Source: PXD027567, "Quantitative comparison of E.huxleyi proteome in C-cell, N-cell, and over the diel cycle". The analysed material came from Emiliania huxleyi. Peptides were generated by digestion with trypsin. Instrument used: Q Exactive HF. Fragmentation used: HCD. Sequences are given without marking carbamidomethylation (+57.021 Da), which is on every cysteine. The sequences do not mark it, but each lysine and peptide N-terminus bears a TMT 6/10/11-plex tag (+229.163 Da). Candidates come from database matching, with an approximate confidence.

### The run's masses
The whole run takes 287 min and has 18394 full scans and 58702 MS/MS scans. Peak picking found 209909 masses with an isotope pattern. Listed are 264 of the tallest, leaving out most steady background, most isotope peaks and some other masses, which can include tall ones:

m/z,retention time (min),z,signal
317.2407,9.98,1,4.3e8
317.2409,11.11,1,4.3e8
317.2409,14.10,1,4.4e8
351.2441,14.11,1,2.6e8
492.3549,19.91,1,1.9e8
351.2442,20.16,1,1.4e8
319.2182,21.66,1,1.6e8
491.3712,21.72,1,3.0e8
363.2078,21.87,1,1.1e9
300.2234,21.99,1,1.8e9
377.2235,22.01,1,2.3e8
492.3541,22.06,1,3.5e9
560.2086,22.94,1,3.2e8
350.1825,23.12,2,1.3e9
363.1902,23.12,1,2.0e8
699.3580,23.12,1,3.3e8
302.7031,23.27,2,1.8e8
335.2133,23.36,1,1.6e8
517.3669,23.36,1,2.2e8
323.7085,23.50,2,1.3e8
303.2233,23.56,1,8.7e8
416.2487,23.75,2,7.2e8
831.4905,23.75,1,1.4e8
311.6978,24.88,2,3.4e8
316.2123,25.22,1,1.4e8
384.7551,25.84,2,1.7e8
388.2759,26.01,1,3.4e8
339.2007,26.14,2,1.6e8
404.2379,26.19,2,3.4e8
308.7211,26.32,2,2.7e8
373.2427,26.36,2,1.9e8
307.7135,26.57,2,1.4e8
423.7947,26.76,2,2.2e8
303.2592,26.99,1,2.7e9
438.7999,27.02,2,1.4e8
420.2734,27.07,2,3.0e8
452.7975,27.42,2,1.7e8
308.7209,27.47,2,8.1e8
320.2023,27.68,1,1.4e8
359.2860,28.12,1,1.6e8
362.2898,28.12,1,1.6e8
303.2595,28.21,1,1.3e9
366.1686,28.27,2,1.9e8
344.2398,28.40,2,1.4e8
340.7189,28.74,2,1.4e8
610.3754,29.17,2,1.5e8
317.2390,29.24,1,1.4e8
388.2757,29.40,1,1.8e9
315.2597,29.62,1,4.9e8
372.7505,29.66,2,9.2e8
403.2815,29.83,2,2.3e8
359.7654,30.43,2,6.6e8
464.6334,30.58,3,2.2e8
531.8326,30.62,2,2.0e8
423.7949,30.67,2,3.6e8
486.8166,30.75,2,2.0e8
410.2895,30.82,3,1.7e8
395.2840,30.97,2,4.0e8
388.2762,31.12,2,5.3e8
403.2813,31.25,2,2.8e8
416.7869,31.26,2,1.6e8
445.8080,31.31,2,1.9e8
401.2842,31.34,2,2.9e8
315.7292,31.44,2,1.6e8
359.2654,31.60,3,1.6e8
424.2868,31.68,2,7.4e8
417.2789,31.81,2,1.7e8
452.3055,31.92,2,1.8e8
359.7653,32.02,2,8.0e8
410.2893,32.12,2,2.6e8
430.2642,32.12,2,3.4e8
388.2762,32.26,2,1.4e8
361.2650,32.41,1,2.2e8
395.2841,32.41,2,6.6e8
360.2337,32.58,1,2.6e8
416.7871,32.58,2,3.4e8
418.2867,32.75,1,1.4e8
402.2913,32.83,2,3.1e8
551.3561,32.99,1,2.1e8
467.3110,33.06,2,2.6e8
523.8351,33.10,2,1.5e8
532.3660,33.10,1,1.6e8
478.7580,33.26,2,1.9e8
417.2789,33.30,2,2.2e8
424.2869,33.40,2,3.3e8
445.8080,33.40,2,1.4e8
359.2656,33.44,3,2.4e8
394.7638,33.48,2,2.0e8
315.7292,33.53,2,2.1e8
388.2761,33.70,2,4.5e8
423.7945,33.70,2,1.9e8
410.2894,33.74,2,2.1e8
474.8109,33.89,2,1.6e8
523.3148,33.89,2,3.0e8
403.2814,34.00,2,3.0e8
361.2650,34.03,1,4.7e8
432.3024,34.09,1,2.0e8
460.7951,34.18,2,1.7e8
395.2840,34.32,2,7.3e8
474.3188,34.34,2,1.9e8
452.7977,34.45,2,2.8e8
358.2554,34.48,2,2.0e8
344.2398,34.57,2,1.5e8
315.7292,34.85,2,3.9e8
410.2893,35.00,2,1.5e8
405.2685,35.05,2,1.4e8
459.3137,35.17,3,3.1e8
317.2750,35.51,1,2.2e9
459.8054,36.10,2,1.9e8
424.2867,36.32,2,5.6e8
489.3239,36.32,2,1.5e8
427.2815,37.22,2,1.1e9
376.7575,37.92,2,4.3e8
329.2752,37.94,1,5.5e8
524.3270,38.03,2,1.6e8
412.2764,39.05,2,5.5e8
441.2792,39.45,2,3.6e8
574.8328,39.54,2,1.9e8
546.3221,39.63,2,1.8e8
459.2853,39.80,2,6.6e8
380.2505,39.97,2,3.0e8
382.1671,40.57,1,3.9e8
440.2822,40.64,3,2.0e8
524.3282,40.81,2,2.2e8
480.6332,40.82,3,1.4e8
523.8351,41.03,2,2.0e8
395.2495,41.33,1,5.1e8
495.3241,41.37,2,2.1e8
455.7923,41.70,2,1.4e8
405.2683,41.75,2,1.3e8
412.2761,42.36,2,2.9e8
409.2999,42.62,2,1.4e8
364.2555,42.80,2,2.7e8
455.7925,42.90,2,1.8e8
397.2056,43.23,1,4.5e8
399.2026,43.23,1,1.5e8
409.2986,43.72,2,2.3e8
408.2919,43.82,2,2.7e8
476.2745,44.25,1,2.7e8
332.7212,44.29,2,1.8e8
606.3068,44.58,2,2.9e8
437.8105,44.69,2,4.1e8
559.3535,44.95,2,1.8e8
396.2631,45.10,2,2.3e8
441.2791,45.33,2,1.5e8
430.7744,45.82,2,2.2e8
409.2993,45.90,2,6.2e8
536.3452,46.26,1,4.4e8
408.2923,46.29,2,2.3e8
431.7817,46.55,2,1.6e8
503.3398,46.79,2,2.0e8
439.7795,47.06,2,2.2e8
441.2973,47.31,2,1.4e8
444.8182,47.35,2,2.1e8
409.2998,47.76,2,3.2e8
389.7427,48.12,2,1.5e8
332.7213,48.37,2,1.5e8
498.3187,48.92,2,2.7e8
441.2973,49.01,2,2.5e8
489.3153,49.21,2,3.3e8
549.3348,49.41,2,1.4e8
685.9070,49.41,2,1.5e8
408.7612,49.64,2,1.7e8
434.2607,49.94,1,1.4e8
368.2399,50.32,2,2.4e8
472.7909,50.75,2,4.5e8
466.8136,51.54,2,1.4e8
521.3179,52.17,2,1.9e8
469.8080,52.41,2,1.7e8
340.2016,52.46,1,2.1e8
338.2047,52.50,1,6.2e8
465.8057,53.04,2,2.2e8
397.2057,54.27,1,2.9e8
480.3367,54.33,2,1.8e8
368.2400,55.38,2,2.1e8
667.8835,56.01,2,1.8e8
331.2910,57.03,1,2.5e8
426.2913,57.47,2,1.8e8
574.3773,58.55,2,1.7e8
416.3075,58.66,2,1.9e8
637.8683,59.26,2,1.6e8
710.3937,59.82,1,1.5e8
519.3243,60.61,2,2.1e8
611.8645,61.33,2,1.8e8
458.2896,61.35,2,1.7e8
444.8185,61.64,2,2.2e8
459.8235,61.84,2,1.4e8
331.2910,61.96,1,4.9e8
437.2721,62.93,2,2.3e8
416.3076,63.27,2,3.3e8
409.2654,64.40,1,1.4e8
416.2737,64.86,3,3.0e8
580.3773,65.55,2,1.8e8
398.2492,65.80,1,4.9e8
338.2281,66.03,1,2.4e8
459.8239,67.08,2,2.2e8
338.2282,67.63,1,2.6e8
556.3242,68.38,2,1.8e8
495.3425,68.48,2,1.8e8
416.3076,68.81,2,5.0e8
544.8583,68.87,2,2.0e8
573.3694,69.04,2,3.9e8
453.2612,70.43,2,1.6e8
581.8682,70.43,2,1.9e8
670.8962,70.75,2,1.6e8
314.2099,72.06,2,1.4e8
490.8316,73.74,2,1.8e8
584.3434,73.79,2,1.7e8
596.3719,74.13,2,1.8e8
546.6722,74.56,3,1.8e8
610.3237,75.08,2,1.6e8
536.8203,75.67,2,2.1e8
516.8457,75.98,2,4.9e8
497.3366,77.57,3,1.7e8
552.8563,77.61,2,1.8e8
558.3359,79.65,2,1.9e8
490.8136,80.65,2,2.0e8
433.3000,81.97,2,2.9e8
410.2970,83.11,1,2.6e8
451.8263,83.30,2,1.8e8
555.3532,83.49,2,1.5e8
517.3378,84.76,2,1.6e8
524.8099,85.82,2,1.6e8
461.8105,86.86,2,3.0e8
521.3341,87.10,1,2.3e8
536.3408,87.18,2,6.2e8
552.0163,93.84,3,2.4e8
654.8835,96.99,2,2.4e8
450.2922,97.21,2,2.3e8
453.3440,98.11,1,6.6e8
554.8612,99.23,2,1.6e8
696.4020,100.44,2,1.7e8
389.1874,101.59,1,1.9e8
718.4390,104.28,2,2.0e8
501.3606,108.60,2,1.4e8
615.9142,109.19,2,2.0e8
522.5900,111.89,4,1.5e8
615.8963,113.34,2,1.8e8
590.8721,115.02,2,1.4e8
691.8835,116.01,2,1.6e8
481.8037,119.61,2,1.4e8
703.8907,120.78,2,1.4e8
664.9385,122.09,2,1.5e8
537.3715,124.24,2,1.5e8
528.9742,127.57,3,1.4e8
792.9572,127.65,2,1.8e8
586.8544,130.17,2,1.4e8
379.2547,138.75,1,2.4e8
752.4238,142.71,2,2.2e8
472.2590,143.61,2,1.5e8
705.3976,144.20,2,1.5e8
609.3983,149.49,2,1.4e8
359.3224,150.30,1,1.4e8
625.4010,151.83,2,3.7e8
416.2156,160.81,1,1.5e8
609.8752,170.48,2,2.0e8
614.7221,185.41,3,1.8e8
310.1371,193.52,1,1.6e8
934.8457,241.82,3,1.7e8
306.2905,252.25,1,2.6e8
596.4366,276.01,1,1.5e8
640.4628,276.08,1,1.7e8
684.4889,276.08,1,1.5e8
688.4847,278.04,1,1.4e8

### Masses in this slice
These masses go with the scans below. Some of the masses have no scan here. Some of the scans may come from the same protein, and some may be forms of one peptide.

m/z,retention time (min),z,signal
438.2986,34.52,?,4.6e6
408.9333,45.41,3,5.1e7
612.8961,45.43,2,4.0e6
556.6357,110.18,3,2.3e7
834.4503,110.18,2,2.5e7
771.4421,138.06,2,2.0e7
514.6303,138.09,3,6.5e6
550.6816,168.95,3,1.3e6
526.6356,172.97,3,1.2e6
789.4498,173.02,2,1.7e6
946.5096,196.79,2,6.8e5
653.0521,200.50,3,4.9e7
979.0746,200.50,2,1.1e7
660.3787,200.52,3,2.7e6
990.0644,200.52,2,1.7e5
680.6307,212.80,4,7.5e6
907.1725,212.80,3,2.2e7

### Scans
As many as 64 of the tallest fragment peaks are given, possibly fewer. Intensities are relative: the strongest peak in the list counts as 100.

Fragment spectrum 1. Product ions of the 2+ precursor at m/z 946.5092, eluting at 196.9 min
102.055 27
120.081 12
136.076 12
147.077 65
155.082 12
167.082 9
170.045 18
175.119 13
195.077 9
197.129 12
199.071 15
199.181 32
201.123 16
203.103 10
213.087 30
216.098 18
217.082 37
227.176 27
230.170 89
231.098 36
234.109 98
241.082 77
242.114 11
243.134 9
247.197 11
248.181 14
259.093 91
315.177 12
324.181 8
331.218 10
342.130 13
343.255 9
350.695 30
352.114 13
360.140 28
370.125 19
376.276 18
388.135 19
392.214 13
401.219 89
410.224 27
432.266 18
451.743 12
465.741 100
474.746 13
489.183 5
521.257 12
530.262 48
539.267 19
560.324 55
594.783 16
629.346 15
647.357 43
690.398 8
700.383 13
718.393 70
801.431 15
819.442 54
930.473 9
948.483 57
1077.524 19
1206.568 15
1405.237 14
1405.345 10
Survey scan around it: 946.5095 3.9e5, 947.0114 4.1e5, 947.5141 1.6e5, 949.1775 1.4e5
Fragment matches:
147.077: y_1
234.109: y_2
331.218: b_1
432.266: b_2
560.324: b_3
647.357: b_4
718.393: b_5
819.442: b_6
948.483: b_7
1077.524: b_8
1206.568: b_9
216.098: y_2-H2O
217.082: y_2-NH3
629.346: b_4-H2O
700.383: b_5-H2O
801.431: b_6-H2O
930.473: b_7-H2O
690.398: a_5
342.130: internal-TEE-H2O
360.140: internal-TEE
370.125: internal-EEE-H2O
388.135: internal-EEE
489.183: internal-TEEE
102.055: imm. E
230.170: tag ion
Candidate: TTQSATEEELLLISQ
Probability: 99%
Alternative assignments: -
Source protein: V-type proton ATPase subunit G (EHUX00137_LOCUS30703, A0A7S3T1K7)

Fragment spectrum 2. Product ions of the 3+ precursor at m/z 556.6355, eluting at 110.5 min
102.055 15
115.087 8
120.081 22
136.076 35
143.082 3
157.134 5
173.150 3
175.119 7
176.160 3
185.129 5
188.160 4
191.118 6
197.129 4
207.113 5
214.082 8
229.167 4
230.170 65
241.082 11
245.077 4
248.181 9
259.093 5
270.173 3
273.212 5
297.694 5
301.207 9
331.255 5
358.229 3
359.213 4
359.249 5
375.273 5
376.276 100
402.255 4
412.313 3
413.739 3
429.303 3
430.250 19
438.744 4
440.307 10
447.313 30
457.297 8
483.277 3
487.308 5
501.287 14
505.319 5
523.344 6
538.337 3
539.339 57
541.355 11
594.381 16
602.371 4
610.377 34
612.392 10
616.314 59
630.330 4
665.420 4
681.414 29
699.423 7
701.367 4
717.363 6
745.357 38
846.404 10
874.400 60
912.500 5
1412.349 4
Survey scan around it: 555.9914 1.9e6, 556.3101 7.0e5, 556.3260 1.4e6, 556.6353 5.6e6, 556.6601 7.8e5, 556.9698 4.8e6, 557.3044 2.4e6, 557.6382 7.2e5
Fragment matches:
376.276: y_1
539.339: y_2
270.173: y_2++
610.377: y_3
681.414: y_4
301.207: b_1
430.250: b_2
501.287: b_3
616.314: b_4
745.357: b_5
874.400: b_6
359.249: y_1-NH3
483.277: b_3-H2O
273.212: a_1
402.255: a_2
717.363: a_5
846.404: a_6
115.087: internal-AA-CO
143.082: internal-AA
157.134: internal-IA-CO
185.129: internal-IA
241.082: internal-EE-H2O
245.077: internal-DE
259.093: internal-EE
102.055: imm. E
136.076: imm. Y
230.170: tag ion
Candidate: AEADEEIAAYK
Probability: 99%
Alternative assignments: -
Source protein: V-type proton ATPase subunit G (EHUX00137_LOCUS30703, A0A7S3T1K7)
Probable second peptide in the scan: PITASSGSAAFAK (3+, m/z 555.99): b_2 440.307, y_2 447.313, b_3 541.355, y_3 594.381, b_4 612.392, y_4 665.420, b_5 699.423

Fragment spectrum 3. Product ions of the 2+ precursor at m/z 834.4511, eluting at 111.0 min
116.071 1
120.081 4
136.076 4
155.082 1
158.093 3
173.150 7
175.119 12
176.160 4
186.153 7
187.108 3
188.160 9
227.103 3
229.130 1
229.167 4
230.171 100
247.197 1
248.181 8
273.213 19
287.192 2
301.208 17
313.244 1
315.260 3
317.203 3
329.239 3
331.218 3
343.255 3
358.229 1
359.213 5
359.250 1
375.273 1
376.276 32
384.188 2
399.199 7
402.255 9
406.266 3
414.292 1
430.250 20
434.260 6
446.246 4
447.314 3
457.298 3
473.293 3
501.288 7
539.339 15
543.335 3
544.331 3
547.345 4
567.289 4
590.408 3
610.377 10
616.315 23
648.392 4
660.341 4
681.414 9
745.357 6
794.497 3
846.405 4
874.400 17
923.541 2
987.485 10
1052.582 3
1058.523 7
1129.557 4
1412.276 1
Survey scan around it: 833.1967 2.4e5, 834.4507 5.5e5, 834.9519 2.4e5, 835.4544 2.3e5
Same neutral mass as scan 2, in a different charge state and at about the same time. The peaks in common include that scan's b_3, b_4, b_5, b_6, y_1, y_2, y_3 and y_4.
Fragment matches:
376.276: y_1
539.339: y_2
610.377: y_3
681.414: y_4
794.497: y_5
923.541: y_6
1052.582: y_7
301.208: b_1
430.250: b_2
501.288: b_3
616.315: b_4
745.357: b_5
874.400: b_6
987.485: b_7
1058.523: b_8
1129.557: b_9
359.250: y_1-NH3
273.213: a_1
402.255: a_2
473.293: a_3
846.405: a_6
136.076: imm. Y
230.171: tag ion
Candidate: AEADEEIAAYK
Probability: 99%
Alternative assignments: -
Source protein: V-type proton ATPase subunit G (EHUX00137_LOCUS30703, A0A7S3T1K7)

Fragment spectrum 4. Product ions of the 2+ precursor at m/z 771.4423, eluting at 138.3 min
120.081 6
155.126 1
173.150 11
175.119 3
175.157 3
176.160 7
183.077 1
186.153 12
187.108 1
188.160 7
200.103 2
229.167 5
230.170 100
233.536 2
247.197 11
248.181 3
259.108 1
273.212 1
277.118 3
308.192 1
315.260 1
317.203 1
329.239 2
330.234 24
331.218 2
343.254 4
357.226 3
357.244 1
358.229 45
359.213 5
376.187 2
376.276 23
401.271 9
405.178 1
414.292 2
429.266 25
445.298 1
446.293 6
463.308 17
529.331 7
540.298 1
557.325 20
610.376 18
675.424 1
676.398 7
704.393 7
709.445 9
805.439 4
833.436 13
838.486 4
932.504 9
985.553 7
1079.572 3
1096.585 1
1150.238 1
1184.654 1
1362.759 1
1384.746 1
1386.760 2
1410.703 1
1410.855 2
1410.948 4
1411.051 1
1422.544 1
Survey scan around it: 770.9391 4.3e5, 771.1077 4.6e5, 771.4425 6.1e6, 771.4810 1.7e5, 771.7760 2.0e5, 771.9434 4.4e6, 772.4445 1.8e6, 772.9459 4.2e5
Fragment matches:
376.276: y_1
463.308: y_2
610.376: y_3
709.445: y_4
838.486: y_5
985.553: y_6
1184.654: y_8
358.229: b_1
429.266: b_2
557.325: b_3
704.393: b_4
833.436: b_5
932.504: b_6
1079.572: b_7
445.298: y_2-H2O
1096.585: y_7-NH3
540.298: b_3-NH3
330.234: a_1
401.271: a_2
529.331: a_3
676.398: a_4
805.439: a_5
200.103: internal-AQ
259.108: internal-FE-H2O
277.118: internal-FE
376.187: internal-FEV
405.178: internal-QFE
120.081: imm. F
230.170: tag ion
Candidate: QAQFEVFSK
Probability: 99%
Alternative assignments: -
Source protein: V-type proton ATPase subunit G (EHUX00137_LOCUS30703, A0A7S3T1K7)

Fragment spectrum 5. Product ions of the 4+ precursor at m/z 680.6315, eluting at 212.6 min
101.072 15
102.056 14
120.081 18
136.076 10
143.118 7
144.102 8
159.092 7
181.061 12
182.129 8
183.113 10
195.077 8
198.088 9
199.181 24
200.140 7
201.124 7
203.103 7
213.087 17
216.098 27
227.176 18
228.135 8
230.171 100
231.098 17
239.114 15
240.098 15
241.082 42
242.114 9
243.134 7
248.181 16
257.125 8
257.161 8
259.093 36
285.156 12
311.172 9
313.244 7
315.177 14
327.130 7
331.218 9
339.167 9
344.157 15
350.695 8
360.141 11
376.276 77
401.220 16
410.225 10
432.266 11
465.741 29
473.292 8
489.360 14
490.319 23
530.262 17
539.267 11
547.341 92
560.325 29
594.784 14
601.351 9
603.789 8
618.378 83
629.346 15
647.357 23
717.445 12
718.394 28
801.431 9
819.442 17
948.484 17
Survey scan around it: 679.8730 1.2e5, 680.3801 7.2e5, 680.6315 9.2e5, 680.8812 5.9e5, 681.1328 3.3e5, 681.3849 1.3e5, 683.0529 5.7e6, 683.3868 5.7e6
Fragment matches:
376.276: y_1
490.319: y_2
547.341: y_3
618.378: y_4
717.445: y_5
331.218: b_1
432.266: b_2
560.325: b_3
647.357: b_4
718.394: b_5
819.442: b_6
948.484: b_7
473.292: y_2-NH3
601.351: y_4-NH3
629.346: b_4-H2O
801.431: b_6-H2O
228.135: internal-VAG
344.157: internal-SQQ
360.141: internal-TEE
101.072: imm. Q
102.056: imm. E
230.171: tag ion
Candidate: TTQSATEEELLLISQQVAGNK at M+1
Probability: 99%
Alternative assignments: -
Source protein: V-type proton ATPase subunit G (EHUX00137_LOCUS30703, A0A7S3T1K7)

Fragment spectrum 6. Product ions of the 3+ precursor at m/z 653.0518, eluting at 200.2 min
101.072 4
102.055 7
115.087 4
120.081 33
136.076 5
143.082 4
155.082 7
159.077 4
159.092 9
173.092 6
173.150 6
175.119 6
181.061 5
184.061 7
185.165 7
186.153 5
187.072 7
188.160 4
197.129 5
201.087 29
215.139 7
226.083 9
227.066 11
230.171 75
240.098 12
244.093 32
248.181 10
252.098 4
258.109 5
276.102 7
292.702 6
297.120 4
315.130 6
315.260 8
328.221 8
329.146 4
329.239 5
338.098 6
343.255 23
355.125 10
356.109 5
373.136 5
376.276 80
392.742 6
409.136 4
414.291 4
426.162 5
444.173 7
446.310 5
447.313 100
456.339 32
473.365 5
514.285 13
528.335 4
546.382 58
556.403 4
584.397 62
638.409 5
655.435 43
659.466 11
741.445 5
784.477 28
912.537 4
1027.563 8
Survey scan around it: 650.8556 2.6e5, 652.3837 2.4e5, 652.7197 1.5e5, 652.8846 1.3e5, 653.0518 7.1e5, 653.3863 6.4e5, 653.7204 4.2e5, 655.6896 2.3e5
Fragment matches:
376.276: y_1
447.313: y_2
546.382: y_3
659.466: y_4
343.255: b_1
456.339: b_2
584.397: b_3
655.435: b_4
784.477: b_5
912.537: b_6
1027.563: b_7
638.409: b_4-NH3
315.260: a_1
556.403: a_3
115.087: internal-AA-CO
143.082: internal-AA
159.077: internal-DA-CO
173.092: internal-AE-CO
187.072: internal-DA
201.087: internal-AE
240.098: internal-EQ-H2O
244.093: internal-QD
258.109: internal-EQ
315.130: internal-QDA
329.146: internal-QAE
355.125: internal-EQD-H2O
373.136: internal-EQD
444.173: internal-AEQD
101.072: imm. Q
102.055: imm. E
230.171: tag ion
Candidate: LLQAEQDAAEIVAK
Probability: 99%
Alternative assignments: -
Source protein: V-type proton ATPase subunit G (EHUX00137_LOCUS30703, A0A7S3T1K7)

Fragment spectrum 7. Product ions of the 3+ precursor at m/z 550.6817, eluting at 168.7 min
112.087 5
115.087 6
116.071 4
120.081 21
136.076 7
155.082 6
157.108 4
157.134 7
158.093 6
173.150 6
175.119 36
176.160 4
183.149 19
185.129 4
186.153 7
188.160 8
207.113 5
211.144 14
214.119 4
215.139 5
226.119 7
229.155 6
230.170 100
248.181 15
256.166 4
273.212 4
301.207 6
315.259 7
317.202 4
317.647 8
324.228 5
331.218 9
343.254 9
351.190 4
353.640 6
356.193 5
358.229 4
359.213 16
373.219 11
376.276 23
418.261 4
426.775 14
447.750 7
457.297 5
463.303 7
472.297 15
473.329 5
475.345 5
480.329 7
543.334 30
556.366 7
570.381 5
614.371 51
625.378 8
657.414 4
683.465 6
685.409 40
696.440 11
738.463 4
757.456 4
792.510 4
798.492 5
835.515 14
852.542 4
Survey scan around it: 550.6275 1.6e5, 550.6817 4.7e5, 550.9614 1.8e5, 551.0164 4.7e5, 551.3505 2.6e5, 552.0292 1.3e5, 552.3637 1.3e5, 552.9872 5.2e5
Fragment matches:
175.119: y_1
373.219: y_3
852.542: y_7
426.775: y_7++
359.213: b_1
472.297: b_2
543.334: b_3
614.371: b_4
685.409: b_5
798.492: b_6
738.463: b_12++
157.108: y_1-H2O
158.093: y_1-NH3
356.193: y_3-NH3
625.378: y_5-NH3
835.515: y_7-NH3
418.261: y_7-NH3++
331.218: a_1
657.414: a_5
214.119: internal-AAA
256.166: internal-LAA
324.228: internal-IPL
480.329: internal-PLLR
112.087: imm. R-NH3
230.170: tag ion
Candidate: ELAAAIPLLRPTR
Probability: 99%
Alternative assignments: -
Source protein: Uncharacterized protein (EMIHUDRAFT_631960, R1DU51)

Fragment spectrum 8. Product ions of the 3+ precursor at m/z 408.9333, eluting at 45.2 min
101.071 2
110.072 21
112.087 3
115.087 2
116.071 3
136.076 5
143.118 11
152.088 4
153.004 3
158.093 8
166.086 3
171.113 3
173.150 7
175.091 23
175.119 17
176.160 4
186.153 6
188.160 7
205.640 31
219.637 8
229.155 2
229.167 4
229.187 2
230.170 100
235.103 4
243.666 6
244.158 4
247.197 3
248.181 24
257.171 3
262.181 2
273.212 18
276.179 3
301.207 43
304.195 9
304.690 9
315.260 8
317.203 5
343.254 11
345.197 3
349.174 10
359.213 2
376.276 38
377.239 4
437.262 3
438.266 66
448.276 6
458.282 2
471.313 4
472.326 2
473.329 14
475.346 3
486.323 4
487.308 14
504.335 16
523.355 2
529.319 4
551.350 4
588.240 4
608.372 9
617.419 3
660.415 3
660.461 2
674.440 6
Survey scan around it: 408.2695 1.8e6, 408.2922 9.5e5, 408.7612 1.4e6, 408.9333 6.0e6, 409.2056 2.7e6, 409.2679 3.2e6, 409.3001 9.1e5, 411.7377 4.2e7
Fragment matches:
376.276: y_1
504.335: y_2
617.419: y_3
674.440: y_4
301.207: b_1
438.266: b_2
219.637: b_2++
551.350: b_3
276.179: b_3++
608.372: b_4
304.690: b_4++
486.323: y_2-H2O
487.308: y_2-NH3
244.158: y_2-NH3++
273.212: a_1
523.355: a_3
101.071: imm. Q
110.072: imm. H
230.170: tag ion
Candidate: AHIGIQK
Probability: 99%
Alternative assignments: -
Source protein: V-type proton ATPase subunit G (EHUX00137_LOCUS30703, A0A7S3T1K7)

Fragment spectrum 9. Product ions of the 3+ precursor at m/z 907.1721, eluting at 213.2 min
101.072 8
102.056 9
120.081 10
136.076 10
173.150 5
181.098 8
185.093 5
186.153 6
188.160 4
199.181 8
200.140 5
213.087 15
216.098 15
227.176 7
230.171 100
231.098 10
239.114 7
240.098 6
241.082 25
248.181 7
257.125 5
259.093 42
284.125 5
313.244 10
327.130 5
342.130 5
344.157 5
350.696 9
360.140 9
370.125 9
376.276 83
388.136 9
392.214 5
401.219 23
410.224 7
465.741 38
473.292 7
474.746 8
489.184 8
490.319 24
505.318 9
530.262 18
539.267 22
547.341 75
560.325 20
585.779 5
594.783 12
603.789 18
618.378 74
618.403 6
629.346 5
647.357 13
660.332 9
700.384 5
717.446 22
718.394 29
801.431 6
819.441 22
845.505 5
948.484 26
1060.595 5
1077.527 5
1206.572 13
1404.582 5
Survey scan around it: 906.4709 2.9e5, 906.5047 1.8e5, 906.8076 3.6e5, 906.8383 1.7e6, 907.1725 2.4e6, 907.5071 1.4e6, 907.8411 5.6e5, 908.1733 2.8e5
Fragment matches:
376.276: y_1
490.319: y_2
547.341: y_3
618.378: y_4
717.446: y_5
845.505: y_6
1060.595: y_8
560.325: b_3
647.357: b_4
718.394: b_5
819.441: b_6
948.484: b_7
1077.527: b_8
1206.572: b_9
473.292: y_2-NH3
629.346: b_4-H2O
700.384: b_5-H2O
801.431: b_6-H2O
199.181: internal-LL-CO
213.087: internal-TE-H2O
216.098: internal-QS
227.176: internal-LL
231.098: internal-TE
241.082: internal-EE-H2O
257.125: internal-QQ
259.093: internal-EE
342.130: internal-TEE-H2O
344.157: internal-SQQ
360.140: internal-TEE
370.125: internal-EEE-H2O
388.136: internal-EEE
489.184: internal-TEEE
101.072: imm. Q
102.056: imm. E
230.171: tag ion
Candidate: TTQSATEEELLLISQQVAGNK at M+1
Probability: 99%
Alternative assignments: -
Source protein: V-type proton ATPase subunit G (EHUX00137_LOCUS30703, A0A7S3T1K7)

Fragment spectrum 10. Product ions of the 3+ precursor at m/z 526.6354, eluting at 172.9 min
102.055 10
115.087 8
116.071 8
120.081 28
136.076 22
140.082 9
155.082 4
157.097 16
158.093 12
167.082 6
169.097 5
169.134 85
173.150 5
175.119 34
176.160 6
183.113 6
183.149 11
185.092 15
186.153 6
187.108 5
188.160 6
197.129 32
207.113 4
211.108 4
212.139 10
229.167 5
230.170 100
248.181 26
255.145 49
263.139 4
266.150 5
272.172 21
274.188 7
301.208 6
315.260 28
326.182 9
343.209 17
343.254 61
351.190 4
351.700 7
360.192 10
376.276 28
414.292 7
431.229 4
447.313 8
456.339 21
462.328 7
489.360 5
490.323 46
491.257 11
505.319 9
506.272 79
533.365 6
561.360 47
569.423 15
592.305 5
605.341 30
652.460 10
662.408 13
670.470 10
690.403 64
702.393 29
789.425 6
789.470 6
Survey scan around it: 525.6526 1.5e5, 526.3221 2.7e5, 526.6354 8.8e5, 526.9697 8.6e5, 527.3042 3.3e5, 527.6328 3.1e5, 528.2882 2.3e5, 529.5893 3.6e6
Fragment matches:
175.119: y_1
272.172: y_2
343.209: y_3
506.272: y_4
605.341: y_5
702.393: y_6
351.700: y_6++
789.425: y_7
343.254: b_1
490.323: b_2
561.360: b_3
690.403: b_4
789.470: b_5
158.093: y_1-NH3
255.145: y_2-NH3
326.182: y_3-NH3
315.260: a_1
462.328: a_2
533.365: a_3
662.408: a_4
157.097: internal-SP-CO
167.082: internal-SP-H2O
169.097: internal-AP
169.134: internal-PV-CO
185.092: internal-SP
187.108: internal-VS
197.129: internal-PV
263.139: internal-VY
360.192: internal-PVY
431.229: internal-PVYA
102.055: imm. E
120.081: imm. F
136.076: imm. Y
230.170: tag ion
Candidate: IFAEVSPVYAPR
Probability: 99%
Alternative assignments: -
Source protein: Uncharacterized protein (EMIHUDRAFT_631960, R1DU51)

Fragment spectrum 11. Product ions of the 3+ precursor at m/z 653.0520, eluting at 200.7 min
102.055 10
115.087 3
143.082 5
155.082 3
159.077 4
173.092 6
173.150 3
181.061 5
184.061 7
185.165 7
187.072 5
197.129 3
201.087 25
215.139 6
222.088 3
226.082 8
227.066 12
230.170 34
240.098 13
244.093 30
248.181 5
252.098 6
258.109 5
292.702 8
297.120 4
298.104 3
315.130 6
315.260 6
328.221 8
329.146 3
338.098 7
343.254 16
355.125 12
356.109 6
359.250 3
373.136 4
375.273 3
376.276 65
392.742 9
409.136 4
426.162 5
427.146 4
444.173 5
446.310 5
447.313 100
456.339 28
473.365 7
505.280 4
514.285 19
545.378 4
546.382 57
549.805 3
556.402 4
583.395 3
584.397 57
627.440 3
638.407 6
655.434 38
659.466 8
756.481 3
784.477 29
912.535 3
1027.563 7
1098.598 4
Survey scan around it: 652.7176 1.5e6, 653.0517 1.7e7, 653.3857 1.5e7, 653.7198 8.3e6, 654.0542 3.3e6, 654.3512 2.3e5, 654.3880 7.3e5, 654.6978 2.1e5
Same precursor as scan 6. Recurring here: that scan's b_4, b_5, b_6, b_7, y_1, y_2, y_3 and y_4.
Fragment matches:
376.276: y_1
447.313: y_2
546.382: y_3
659.466: y_4
343.254: b_1
456.339: b_2
584.397: b_3
655.434: b_4
784.477: b_5
912.535: b_6
1027.563: b_7
1098.598: b_8
359.250: y_1-NH3
638.407: b_4-NH3
315.260: a_1
556.402: a_3
627.440: a_4
756.481: a_5
115.087: internal-AA-CO
143.082: internal-AA
159.077: internal-DA-CO
173.092: internal-AE-CO
187.072: internal-DA
201.087: internal-AE
240.098: internal-EQ-H2O
244.093: internal-QD
258.109: internal-EQ
315.130: internal-QDA
329.146: internal-QAE
355.125: internal-EQD-H2O
373.136: internal-EQD
444.173: internal-AEQD
102.055: imm. E
230.170: tag ion
Candidate: LLQAEQDAAEIVAK
Probability: 99%
Alternative assignments: -
Source protein: V-type proton ATPase subunit G (EHUX00137_LOCUS30703, A0A7S3T1K7)

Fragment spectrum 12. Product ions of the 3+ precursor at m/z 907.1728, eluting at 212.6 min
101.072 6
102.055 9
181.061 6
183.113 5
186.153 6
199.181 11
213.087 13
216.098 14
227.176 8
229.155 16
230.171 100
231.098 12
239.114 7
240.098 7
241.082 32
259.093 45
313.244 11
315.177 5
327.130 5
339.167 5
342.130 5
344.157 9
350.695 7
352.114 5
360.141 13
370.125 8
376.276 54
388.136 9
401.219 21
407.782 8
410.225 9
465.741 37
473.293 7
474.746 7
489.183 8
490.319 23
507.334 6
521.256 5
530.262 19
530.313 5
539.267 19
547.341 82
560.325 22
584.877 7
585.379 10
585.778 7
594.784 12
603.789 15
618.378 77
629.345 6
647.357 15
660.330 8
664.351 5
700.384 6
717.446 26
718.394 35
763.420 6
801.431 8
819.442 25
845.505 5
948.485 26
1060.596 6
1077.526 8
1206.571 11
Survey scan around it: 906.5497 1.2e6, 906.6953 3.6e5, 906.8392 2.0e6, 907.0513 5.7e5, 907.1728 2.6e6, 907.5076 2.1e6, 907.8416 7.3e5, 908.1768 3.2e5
Fragment matches:
376.276: y_1
490.319: y_2
547.341: y_3
618.378: y_4
717.446: y_5
845.505: y_6
1060.596: y_8
560.325: b_3
647.357: b_4
718.394: b_5
819.442: b_6
948.485: b_7
1077.526: b_8
1206.571: b_9
473.293: y_2-NH3
530.313: y_3-NH3
629.345: b_4-H2O
700.384: b_5-H2O
801.431: b_6-H2O
199.181: internal-LL-CO
213.087: internal-TE-H2O
216.098: internal-QS
227.176: internal-LL
231.098: internal-TE
241.082: internal-EE-H2O
259.093: internal-EE
342.130: internal-TEE-H2O
344.157: internal-SQQ
360.141: internal-TEE
370.125: internal-EEE-H2O
388.136: internal-EEE
489.183: internal-TEEE
101.072: imm. Q
102.055: imm. E
230.171: tag ion
Candidate: TTQSATEEELLLISQQVAGNK at M+1
Probability: 99%
Alternative assignments: -
Source protein: V-type proton ATPase subunit G (EHUX00137_LOCUS30703, A0A7S3T1K7)

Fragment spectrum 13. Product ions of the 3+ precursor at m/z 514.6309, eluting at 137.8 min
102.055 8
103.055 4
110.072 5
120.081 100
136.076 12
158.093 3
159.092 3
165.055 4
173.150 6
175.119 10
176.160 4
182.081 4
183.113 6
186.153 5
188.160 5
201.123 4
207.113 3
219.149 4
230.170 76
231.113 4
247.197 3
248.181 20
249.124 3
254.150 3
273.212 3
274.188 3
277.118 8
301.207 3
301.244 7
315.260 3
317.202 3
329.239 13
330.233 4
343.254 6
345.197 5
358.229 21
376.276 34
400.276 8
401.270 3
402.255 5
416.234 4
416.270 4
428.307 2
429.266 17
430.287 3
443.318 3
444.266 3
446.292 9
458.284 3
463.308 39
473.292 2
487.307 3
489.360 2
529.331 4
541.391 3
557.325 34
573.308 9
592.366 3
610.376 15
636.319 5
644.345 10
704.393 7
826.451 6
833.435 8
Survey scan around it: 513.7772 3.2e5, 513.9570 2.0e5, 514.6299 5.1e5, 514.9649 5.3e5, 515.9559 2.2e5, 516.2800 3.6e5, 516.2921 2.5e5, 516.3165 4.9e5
Same neutral mass as scan 4, at another charge. Shared peaks include that scan's b_1, b_2, b_3, b_4, b_5, y_1, y_2 and y_3.
Fragment matches:
376.276: y_1
463.308: y_2
610.376: y_3
358.229: b_1
429.266: b_2
557.325: b_3
704.393: b_4
833.435: b_5
592.366: y_3-H2O
330.233: a_1
401.270: a_2
529.331: a_3
249.124: internal-FE-CO
277.118: internal-FE
102.055: imm. E
120.081: imm. F
230.170: tag ion
Candidate: QAQFEVFSK
Probability: 99%
Alternative assignments: -
Source protein: V-type proton ATPase subunit G (EHUX00137_LOCUS30703, A0A7S3T1K7)

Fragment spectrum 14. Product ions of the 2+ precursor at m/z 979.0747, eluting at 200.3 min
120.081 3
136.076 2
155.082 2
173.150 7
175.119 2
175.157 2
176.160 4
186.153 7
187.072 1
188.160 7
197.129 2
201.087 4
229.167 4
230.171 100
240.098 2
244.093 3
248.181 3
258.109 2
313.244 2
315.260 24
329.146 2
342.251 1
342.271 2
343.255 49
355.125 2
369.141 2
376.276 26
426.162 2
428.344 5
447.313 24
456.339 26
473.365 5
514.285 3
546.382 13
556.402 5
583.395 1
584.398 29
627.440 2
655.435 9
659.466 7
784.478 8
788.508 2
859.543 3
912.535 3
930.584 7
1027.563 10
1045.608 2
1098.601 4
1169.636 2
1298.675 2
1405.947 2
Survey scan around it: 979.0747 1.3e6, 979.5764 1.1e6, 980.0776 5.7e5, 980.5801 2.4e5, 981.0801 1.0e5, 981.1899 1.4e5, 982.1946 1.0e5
The same neutral mass as scan 11, in a different charge state and at about the same time. The peaks in common include that scan's b_5, b_6, b_7, b_8, y_1, y_2, y_3 and y_4.
Fragment matches:
376.276: y_1
447.313: y_2
546.382: y_3
659.466: y_4
788.508: y_5
859.543: y_6
930.584: y_7
1045.608: y_8
343.255: b_1
456.339: b_2
584.398: b_3
655.435: b_4
784.478: b_5
912.535: b_6
1027.563: b_7
1098.601: b_8
1169.636: b_9
1298.675: b_10
315.260: a_1
428.344: a_2
556.402: a_3
627.440: a_4
187.072: internal-DA
201.087: internal-AE
240.098: internal-EQ-H2O
244.093: internal-QD
258.109: internal-EQ
329.146: internal-QAE
230.171: tag ion
Candidate: LLQAEQDAAEIVAK
Probability: 99%
Alternative assignments: -
Source protein: V-type proton ATPase subunit G (EHUX00137_LOCUS30703, A0A7S3T1K7)

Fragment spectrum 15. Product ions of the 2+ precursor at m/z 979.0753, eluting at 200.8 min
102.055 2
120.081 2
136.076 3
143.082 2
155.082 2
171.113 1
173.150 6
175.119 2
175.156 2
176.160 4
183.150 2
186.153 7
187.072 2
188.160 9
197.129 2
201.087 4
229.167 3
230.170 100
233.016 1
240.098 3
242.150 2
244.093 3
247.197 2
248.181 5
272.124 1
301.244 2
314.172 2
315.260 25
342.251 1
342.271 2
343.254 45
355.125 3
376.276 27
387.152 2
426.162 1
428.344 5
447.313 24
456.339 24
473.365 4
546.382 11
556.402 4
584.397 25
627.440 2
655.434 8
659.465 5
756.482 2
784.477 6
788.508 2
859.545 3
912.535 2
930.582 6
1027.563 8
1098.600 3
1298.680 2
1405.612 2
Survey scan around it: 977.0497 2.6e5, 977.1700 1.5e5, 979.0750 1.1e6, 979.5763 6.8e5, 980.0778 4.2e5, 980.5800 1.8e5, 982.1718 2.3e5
Same precursor as scan 14. Recurring here: scan 14's b_10, y_1, y_2, y_3, y_4, y_5, y_6 and y_7.
Fragment matches:
376.276: y_1
447.313: y_2
546.382: y_3
659.465: y_4
788.508: y_5
859.545: y_6
930.582: y_7
343.254: b_1
456.339: b_2
584.397: b_3
655.434: b_4
784.477: b_5
912.535: b_6
1027.563: b_7
1098.600: b_8
1298.680: b_10
315.260: a_1
428.344: a_2
556.402: a_3
627.440: a_4
756.482: a_5
143.082: internal-AA
171.113: internal-VA
187.072: internal-DA
201.087: internal-AE
242.150: internal-LQ
244.093: internal-QD
272.124: internal-AAE
314.172: internal-AEI
387.152: internal-DAAE
102.055: imm. E
230.170: tag ion
Candidate: LLQAEQDAAEIVAK
Probability: 99%
Alternative assignments: -
Source protein: V-type proton ATPase subunit G (EHUX00137_LOCUS30703, A0A7S3T1K7)

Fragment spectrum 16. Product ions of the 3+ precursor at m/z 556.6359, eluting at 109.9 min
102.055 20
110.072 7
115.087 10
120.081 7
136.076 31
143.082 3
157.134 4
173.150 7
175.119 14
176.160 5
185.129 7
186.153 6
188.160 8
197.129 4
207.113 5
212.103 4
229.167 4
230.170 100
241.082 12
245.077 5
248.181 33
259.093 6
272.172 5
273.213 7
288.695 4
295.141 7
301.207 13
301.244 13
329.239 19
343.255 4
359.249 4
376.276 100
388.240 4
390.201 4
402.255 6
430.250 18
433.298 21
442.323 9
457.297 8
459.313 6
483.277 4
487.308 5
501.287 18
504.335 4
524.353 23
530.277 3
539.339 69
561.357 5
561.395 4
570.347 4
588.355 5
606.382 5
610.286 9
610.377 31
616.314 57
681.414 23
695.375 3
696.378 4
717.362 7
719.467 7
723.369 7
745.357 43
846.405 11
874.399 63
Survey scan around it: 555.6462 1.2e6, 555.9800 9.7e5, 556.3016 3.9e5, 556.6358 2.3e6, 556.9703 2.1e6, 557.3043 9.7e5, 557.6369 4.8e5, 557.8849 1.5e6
The same precursor as scan 2. Recurring here: scan 2's b_3, b_4, b_5, b_6, y_1, y_2, y_3 and y_4.
Fragment matches:
376.276: y_1
539.339: y_2
610.377: y_3
681.414: y_4
301.207: b_1
430.250: b_2
501.287: b_3
616.314: b_4
745.357: b_5
874.399: b_6
359.249: y_1-NH3
483.277: b_3-H2O
273.213: a_1
402.255: a_2
717.362: a_5
846.405: a_6
115.087: internal-AA-CO
143.082: internal-AA
157.134: internal-IA-CO
185.129: internal-IA
241.082: internal-EE-H2O
245.077: internal-DE
259.093: internal-EE
102.055: imm. E
136.076: imm. Y
230.170: tag ion
Candidate: AEADEEIAAYK
Probability: 99%
Alternative assignments: -
Source protein: V-type proton ATPase subunit G (EHUX00137_LOCUS30703, A0A7S3T1K7)

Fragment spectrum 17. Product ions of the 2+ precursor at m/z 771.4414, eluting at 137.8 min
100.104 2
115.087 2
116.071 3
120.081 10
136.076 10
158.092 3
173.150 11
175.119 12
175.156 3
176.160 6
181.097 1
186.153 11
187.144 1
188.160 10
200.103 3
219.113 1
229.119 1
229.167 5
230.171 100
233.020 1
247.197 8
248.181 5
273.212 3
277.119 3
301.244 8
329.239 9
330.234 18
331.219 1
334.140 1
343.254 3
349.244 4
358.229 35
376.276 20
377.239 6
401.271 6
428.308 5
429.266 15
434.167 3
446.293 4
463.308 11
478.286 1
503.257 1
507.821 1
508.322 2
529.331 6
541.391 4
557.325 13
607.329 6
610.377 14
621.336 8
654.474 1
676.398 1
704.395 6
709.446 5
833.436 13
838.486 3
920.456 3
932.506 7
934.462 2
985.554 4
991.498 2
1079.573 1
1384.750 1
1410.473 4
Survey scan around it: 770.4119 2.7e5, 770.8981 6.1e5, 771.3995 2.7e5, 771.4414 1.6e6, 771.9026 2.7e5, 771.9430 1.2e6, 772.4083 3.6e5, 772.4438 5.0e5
Same precursor as scan 4. Shared peaks include that scan's b_6, b_7, y_1, y_2, y_3, y_4, y_5 and y_6.
Fragment matches:
376.276: y_1
463.308: y_2
610.377: y_3
709.446: y_4
838.486: y_5
985.554: y_6
358.229: b_1
429.266: b_2
557.325: b_3
704.395: b_4
833.436: b_5
932.506: b_6
1079.573: b_7
330.234: a_1
401.271: a_2
529.331: a_3
676.398: a_4
120.081: imm. F
230.171: tag ion
Candidate: QAQFEVFSK
Probability: 99%
Alternative assignments: -
Source protein: V-type proton ATPase subunit G (EHUX00137_LOCUS30703, A0A7S3T1K7)

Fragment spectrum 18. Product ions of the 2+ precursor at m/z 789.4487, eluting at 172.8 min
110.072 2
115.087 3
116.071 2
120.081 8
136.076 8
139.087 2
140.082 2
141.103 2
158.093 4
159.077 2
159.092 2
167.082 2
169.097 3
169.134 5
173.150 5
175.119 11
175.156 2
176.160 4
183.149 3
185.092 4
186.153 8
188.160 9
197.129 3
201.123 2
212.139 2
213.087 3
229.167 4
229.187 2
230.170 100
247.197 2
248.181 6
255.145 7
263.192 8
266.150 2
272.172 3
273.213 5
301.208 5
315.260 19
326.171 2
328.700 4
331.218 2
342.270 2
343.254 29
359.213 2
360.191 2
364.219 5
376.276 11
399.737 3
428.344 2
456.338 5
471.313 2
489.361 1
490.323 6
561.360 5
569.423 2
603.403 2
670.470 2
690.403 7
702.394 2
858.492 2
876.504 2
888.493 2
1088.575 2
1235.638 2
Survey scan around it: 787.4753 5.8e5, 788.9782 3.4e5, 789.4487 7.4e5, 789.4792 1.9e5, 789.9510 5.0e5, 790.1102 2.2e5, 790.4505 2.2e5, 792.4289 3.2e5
Same neutral mass as scan 10, in a different charge state and at about the same time. Shared peaks include scan 10's b_1, b_2, b_3, b_4, y_1, y_2 and y_6.
Fragment matches:
175.119: y_1
272.172: y_2
702.394: y_6
888.493: y_8
1088.575: y_10
1235.638: y_11
343.254: b_1
490.323: b_2
561.360: b_3
690.403: b_4
876.504: b_6
158.093: y_1-NH3
255.145: y_2-NH3
858.492: b_6-H2O
315.260: a_1
360.191: internal-PVY
120.081: imm. F
136.076: imm. Y
230.170: tag ion
Candidate: IFAEVSPVYAPR
Probability: 99%
Alternative assignments: -
Source protein: Uncharacterized protein (EMIHUDRAFT_631960, R1DU51)

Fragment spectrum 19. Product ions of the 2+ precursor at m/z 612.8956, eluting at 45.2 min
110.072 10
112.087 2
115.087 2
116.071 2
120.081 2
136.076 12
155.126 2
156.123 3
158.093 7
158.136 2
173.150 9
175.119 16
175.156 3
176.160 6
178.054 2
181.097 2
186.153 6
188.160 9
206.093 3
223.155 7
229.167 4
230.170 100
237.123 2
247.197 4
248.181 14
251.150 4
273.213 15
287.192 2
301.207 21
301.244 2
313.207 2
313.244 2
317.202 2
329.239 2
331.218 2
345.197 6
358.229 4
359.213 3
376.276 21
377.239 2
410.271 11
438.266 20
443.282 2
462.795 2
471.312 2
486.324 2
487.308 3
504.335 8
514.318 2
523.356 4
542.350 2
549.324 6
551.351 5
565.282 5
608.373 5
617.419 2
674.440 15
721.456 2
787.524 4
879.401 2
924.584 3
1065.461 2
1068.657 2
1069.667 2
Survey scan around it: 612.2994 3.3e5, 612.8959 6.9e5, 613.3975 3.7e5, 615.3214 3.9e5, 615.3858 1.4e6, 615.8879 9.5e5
The same neutral mass as scan 8, at another charge and at about the same time. Shared peaks include that scan's b_1, b_2, b_3, b_4, y_1, y_2, y_3 and y_4.
Fragment matches:
376.276: y_1
504.335: y_2
617.419: y_3
674.440: y_4
787.524: y_5
924.584: y_6
462.795: y_6++
301.207: b_1
438.266: b_2
551.351: b_3
608.373: b_4
721.456: b_5
486.324: y_2-H2O
487.308: y_2-NH3
273.213: a_1
410.271: a_2
523.356: a_3
110.072: imm. H
230.170: tag ion
Candidate: AHIGIQK
Probability: 99%
Alternative assignments: -
Source protein: V-type proton ATPase subunit G (EHUX00137_LOCUS30703, A0A7S3T1K7)

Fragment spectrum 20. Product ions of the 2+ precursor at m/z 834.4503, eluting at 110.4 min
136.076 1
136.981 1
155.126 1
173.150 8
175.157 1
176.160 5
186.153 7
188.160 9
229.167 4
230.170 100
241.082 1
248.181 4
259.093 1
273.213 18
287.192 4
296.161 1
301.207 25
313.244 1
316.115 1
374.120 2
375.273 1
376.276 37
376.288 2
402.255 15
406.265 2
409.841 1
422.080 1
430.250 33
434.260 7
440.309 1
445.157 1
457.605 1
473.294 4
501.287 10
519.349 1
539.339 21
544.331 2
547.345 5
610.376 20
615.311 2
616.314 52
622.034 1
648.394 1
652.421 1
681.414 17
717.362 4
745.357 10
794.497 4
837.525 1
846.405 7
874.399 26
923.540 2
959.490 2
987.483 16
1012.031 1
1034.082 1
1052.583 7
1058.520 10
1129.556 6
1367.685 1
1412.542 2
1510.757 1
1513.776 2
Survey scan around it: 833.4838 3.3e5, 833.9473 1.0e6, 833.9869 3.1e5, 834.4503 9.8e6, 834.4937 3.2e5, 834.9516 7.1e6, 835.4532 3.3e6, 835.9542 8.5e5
Same neutral mass as scan 16, in a different charge state. Recurring here: scan 16's b_3, b_4, b_5, b_6, y_1, y_2, y_3 and y_4.
Fragment matches:
376.276: y_1
539.339: y_2
610.376: y_3
681.414: y_4
794.497: y_5
923.540: y_6
1052.583: y_7
1367.685: y_10
301.207: b_1
430.250: b_2
501.287: b_3
616.314: b_4
745.357: b_5
874.399: b_6
987.483: b_7
1058.520: b_8
1129.556: b_9
273.213: a_1
402.255: a_2
473.294: a_3
717.362: a_5
846.405: a_6
959.490: a_7
241.082: internal-EE-H2O
259.093: internal-EE
316.115: internal-EAD
374.120: internal-DEE
445.157: internal-EADE
136.076: imm. Y
230.170: tag ion
Candidate: AEADEEIAAYK
Probability: 99%
Alternative assignments: -
Source protein: V-type proton ATPase subunit G (EHUX00137_LOCUS30703, A0A7S3T1K7)

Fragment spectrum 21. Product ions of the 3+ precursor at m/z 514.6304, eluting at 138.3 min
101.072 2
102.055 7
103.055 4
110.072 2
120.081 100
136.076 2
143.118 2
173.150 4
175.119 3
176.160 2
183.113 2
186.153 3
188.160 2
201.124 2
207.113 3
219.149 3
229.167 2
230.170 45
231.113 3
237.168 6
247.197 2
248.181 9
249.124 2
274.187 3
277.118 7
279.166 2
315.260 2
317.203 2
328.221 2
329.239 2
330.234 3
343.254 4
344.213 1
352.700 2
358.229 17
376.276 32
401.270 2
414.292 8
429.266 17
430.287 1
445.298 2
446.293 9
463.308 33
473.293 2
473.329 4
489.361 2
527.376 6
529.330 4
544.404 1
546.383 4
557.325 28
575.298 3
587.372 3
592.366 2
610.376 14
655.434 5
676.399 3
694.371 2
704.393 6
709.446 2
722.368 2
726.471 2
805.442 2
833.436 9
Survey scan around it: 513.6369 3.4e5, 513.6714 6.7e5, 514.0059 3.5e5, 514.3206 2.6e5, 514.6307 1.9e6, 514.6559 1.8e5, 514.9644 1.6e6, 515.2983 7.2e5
The same neutral mass as scan 4, at another charge and at about the same time. Recurring here: that scan's b_2, b_3, b_4, b_5, y_1, y_2, y_3 and y_4.
Fragment matches:
376.276: y_1
463.308: y_2
610.376: y_3
709.446: y_4
358.229: b_1
429.266: b_2
557.325: b_3
704.393: b_4
833.436: b_5
445.298: y_2-H2O
592.366: y_3-H2O
330.234: a_1
401.270: a_2
529.330: a_3
676.399: a_4
805.442: a_5
249.124: internal-FE-CO
277.118: internal-FE
101.072: imm. Q
102.055: imm. E
120.081: imm. F
230.170: tag ion
Candidate: QAQFEVFSK
Probability: 99%
Alternative assignments: -
Source protein: V-type proton ATPase subunit G (EHUX00137_LOCUS30703, A0A7S3T1K7)

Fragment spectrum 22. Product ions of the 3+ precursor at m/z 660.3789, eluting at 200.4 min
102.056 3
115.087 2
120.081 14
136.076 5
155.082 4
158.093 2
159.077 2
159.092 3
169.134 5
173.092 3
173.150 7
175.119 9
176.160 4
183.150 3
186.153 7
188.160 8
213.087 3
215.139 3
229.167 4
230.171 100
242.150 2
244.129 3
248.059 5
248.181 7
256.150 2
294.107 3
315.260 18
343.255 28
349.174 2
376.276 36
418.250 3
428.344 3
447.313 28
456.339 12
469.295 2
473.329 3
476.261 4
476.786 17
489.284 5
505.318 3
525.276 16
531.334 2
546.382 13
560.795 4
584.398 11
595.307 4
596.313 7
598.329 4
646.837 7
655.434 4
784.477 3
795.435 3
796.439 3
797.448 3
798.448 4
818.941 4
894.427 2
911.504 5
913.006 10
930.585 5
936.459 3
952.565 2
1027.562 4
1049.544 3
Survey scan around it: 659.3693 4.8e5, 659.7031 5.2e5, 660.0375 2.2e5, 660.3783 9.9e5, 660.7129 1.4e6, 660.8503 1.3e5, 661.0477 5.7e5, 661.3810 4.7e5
Compared with scan 15, the neutral mass is about 21.98 Da heavier. Shared peaks include scan 15's b_2, b_3, b_4, b_5, y_1, y_2, y_3 and y_7. Shifted by that mass: scan 15's b_7 to 1049.544.
Fragment matches:
376.276: y_1
447.313: y_2
546.382: y_3
930.585: y_7
598.329: y_9++
818.941: y_13++
343.255: b_1
456.339: b_2
584.398: b_3
655.434: b_4
784.477: b_5
1049.544: b_7
315.260: a_1
428.344: a_2
102.056: imm. E
230.171: tag ion
Candidate: LLQAEQDAAEIVAK and a sodium ion in place of a proton (+21.982 Da), position not fixed by the fragments
Probability: 90%
Alternative assignments: -
Source protein: V-type proton ATPase subunit G (EHUX00137_LOCUS30703, A0A7S3T1K7)

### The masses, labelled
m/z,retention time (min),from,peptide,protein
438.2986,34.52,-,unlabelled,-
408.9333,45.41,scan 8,AHIGIQK,V-type proton ATPase subunit G (A0A7S3T1K7)
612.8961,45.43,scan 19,AHIGIQK,V-type proton ATPase subunit G (A0A7S3T1K7)
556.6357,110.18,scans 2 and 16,AEADEEIAAYK,V-type proton ATPase subunit G (A0A7S3T1K7)
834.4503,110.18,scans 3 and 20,AEADEEIAAYK,V-type proton ATPase subunit G (A0A7S3T1K7)
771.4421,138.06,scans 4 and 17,QAQFEVFSK,V-type proton ATPase subunit G (A0A7S3T1K7)
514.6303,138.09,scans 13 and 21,QAQFEVFSK,V-type proton ATPase subunit G (A0A7S3T1K7)
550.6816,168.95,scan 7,ELAAAIPLLRPTR,Uncharacterized protein (R1DU51)
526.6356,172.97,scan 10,IFAEVSPVYAPR,Uncharacterized protein (R1DU51)
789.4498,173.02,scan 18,IFAEVSPVYAPR,Uncharacterized protein (R1DU51)
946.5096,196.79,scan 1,TTQSATEEELLLISQ,V-type proton ATPase subunit G (A0A7S3T1K7)
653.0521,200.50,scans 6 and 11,LLQAEQDAAEIVAK,V-type proton ATPase subunit G (A0A7S3T1K7)
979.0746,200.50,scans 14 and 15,LLQAEQDAAEIVAK,V-type proton ATPase subunit G (A0A7S3T1K7)
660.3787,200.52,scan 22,LLQAEQDAAEIVAK + a sodium ion in place of a proton (+21.982 Da) (site open),V-type proton ATPase subunit G (A0A7S3T1K7)
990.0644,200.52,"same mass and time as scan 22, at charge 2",LLQAEQDAAEIVAK with a sodium ion in place of a proton (+21.982 Da); the site is not settled,V-type proton ATPase subunit G (A0A7S3T1K7)
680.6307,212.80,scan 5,TTQSATEEELLLISQQVAGNK at M+1,V-type proton ATPase subunit G (A0A7S3T1K7)
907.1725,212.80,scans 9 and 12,TTQSATEEELLLISQQVAGNK at M+1,V-type proton ATPase subunit G (A0A7S3T1K7)

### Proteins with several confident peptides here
- Scans 1, 2, 3, 4, 5, 6, 8, 9, 11, 12, 13, 14, 15, 16, 17, 19, 20, 21 and 22: 6 peptides of V-type proton ATPase subunit G (EHUX00137_LOCUS30703, A0A7S3T1K7). These scans cover residues 21-41, 55-65, 69-77 and 89-109 of its 125 residues.
- Scans 7, 10 and 18: 2 peptides of Uncharacterized protein (EMIHUDRAFT_631960, R1DU51). These scans cover residues 5-17 and 19-30 of its 46 residues.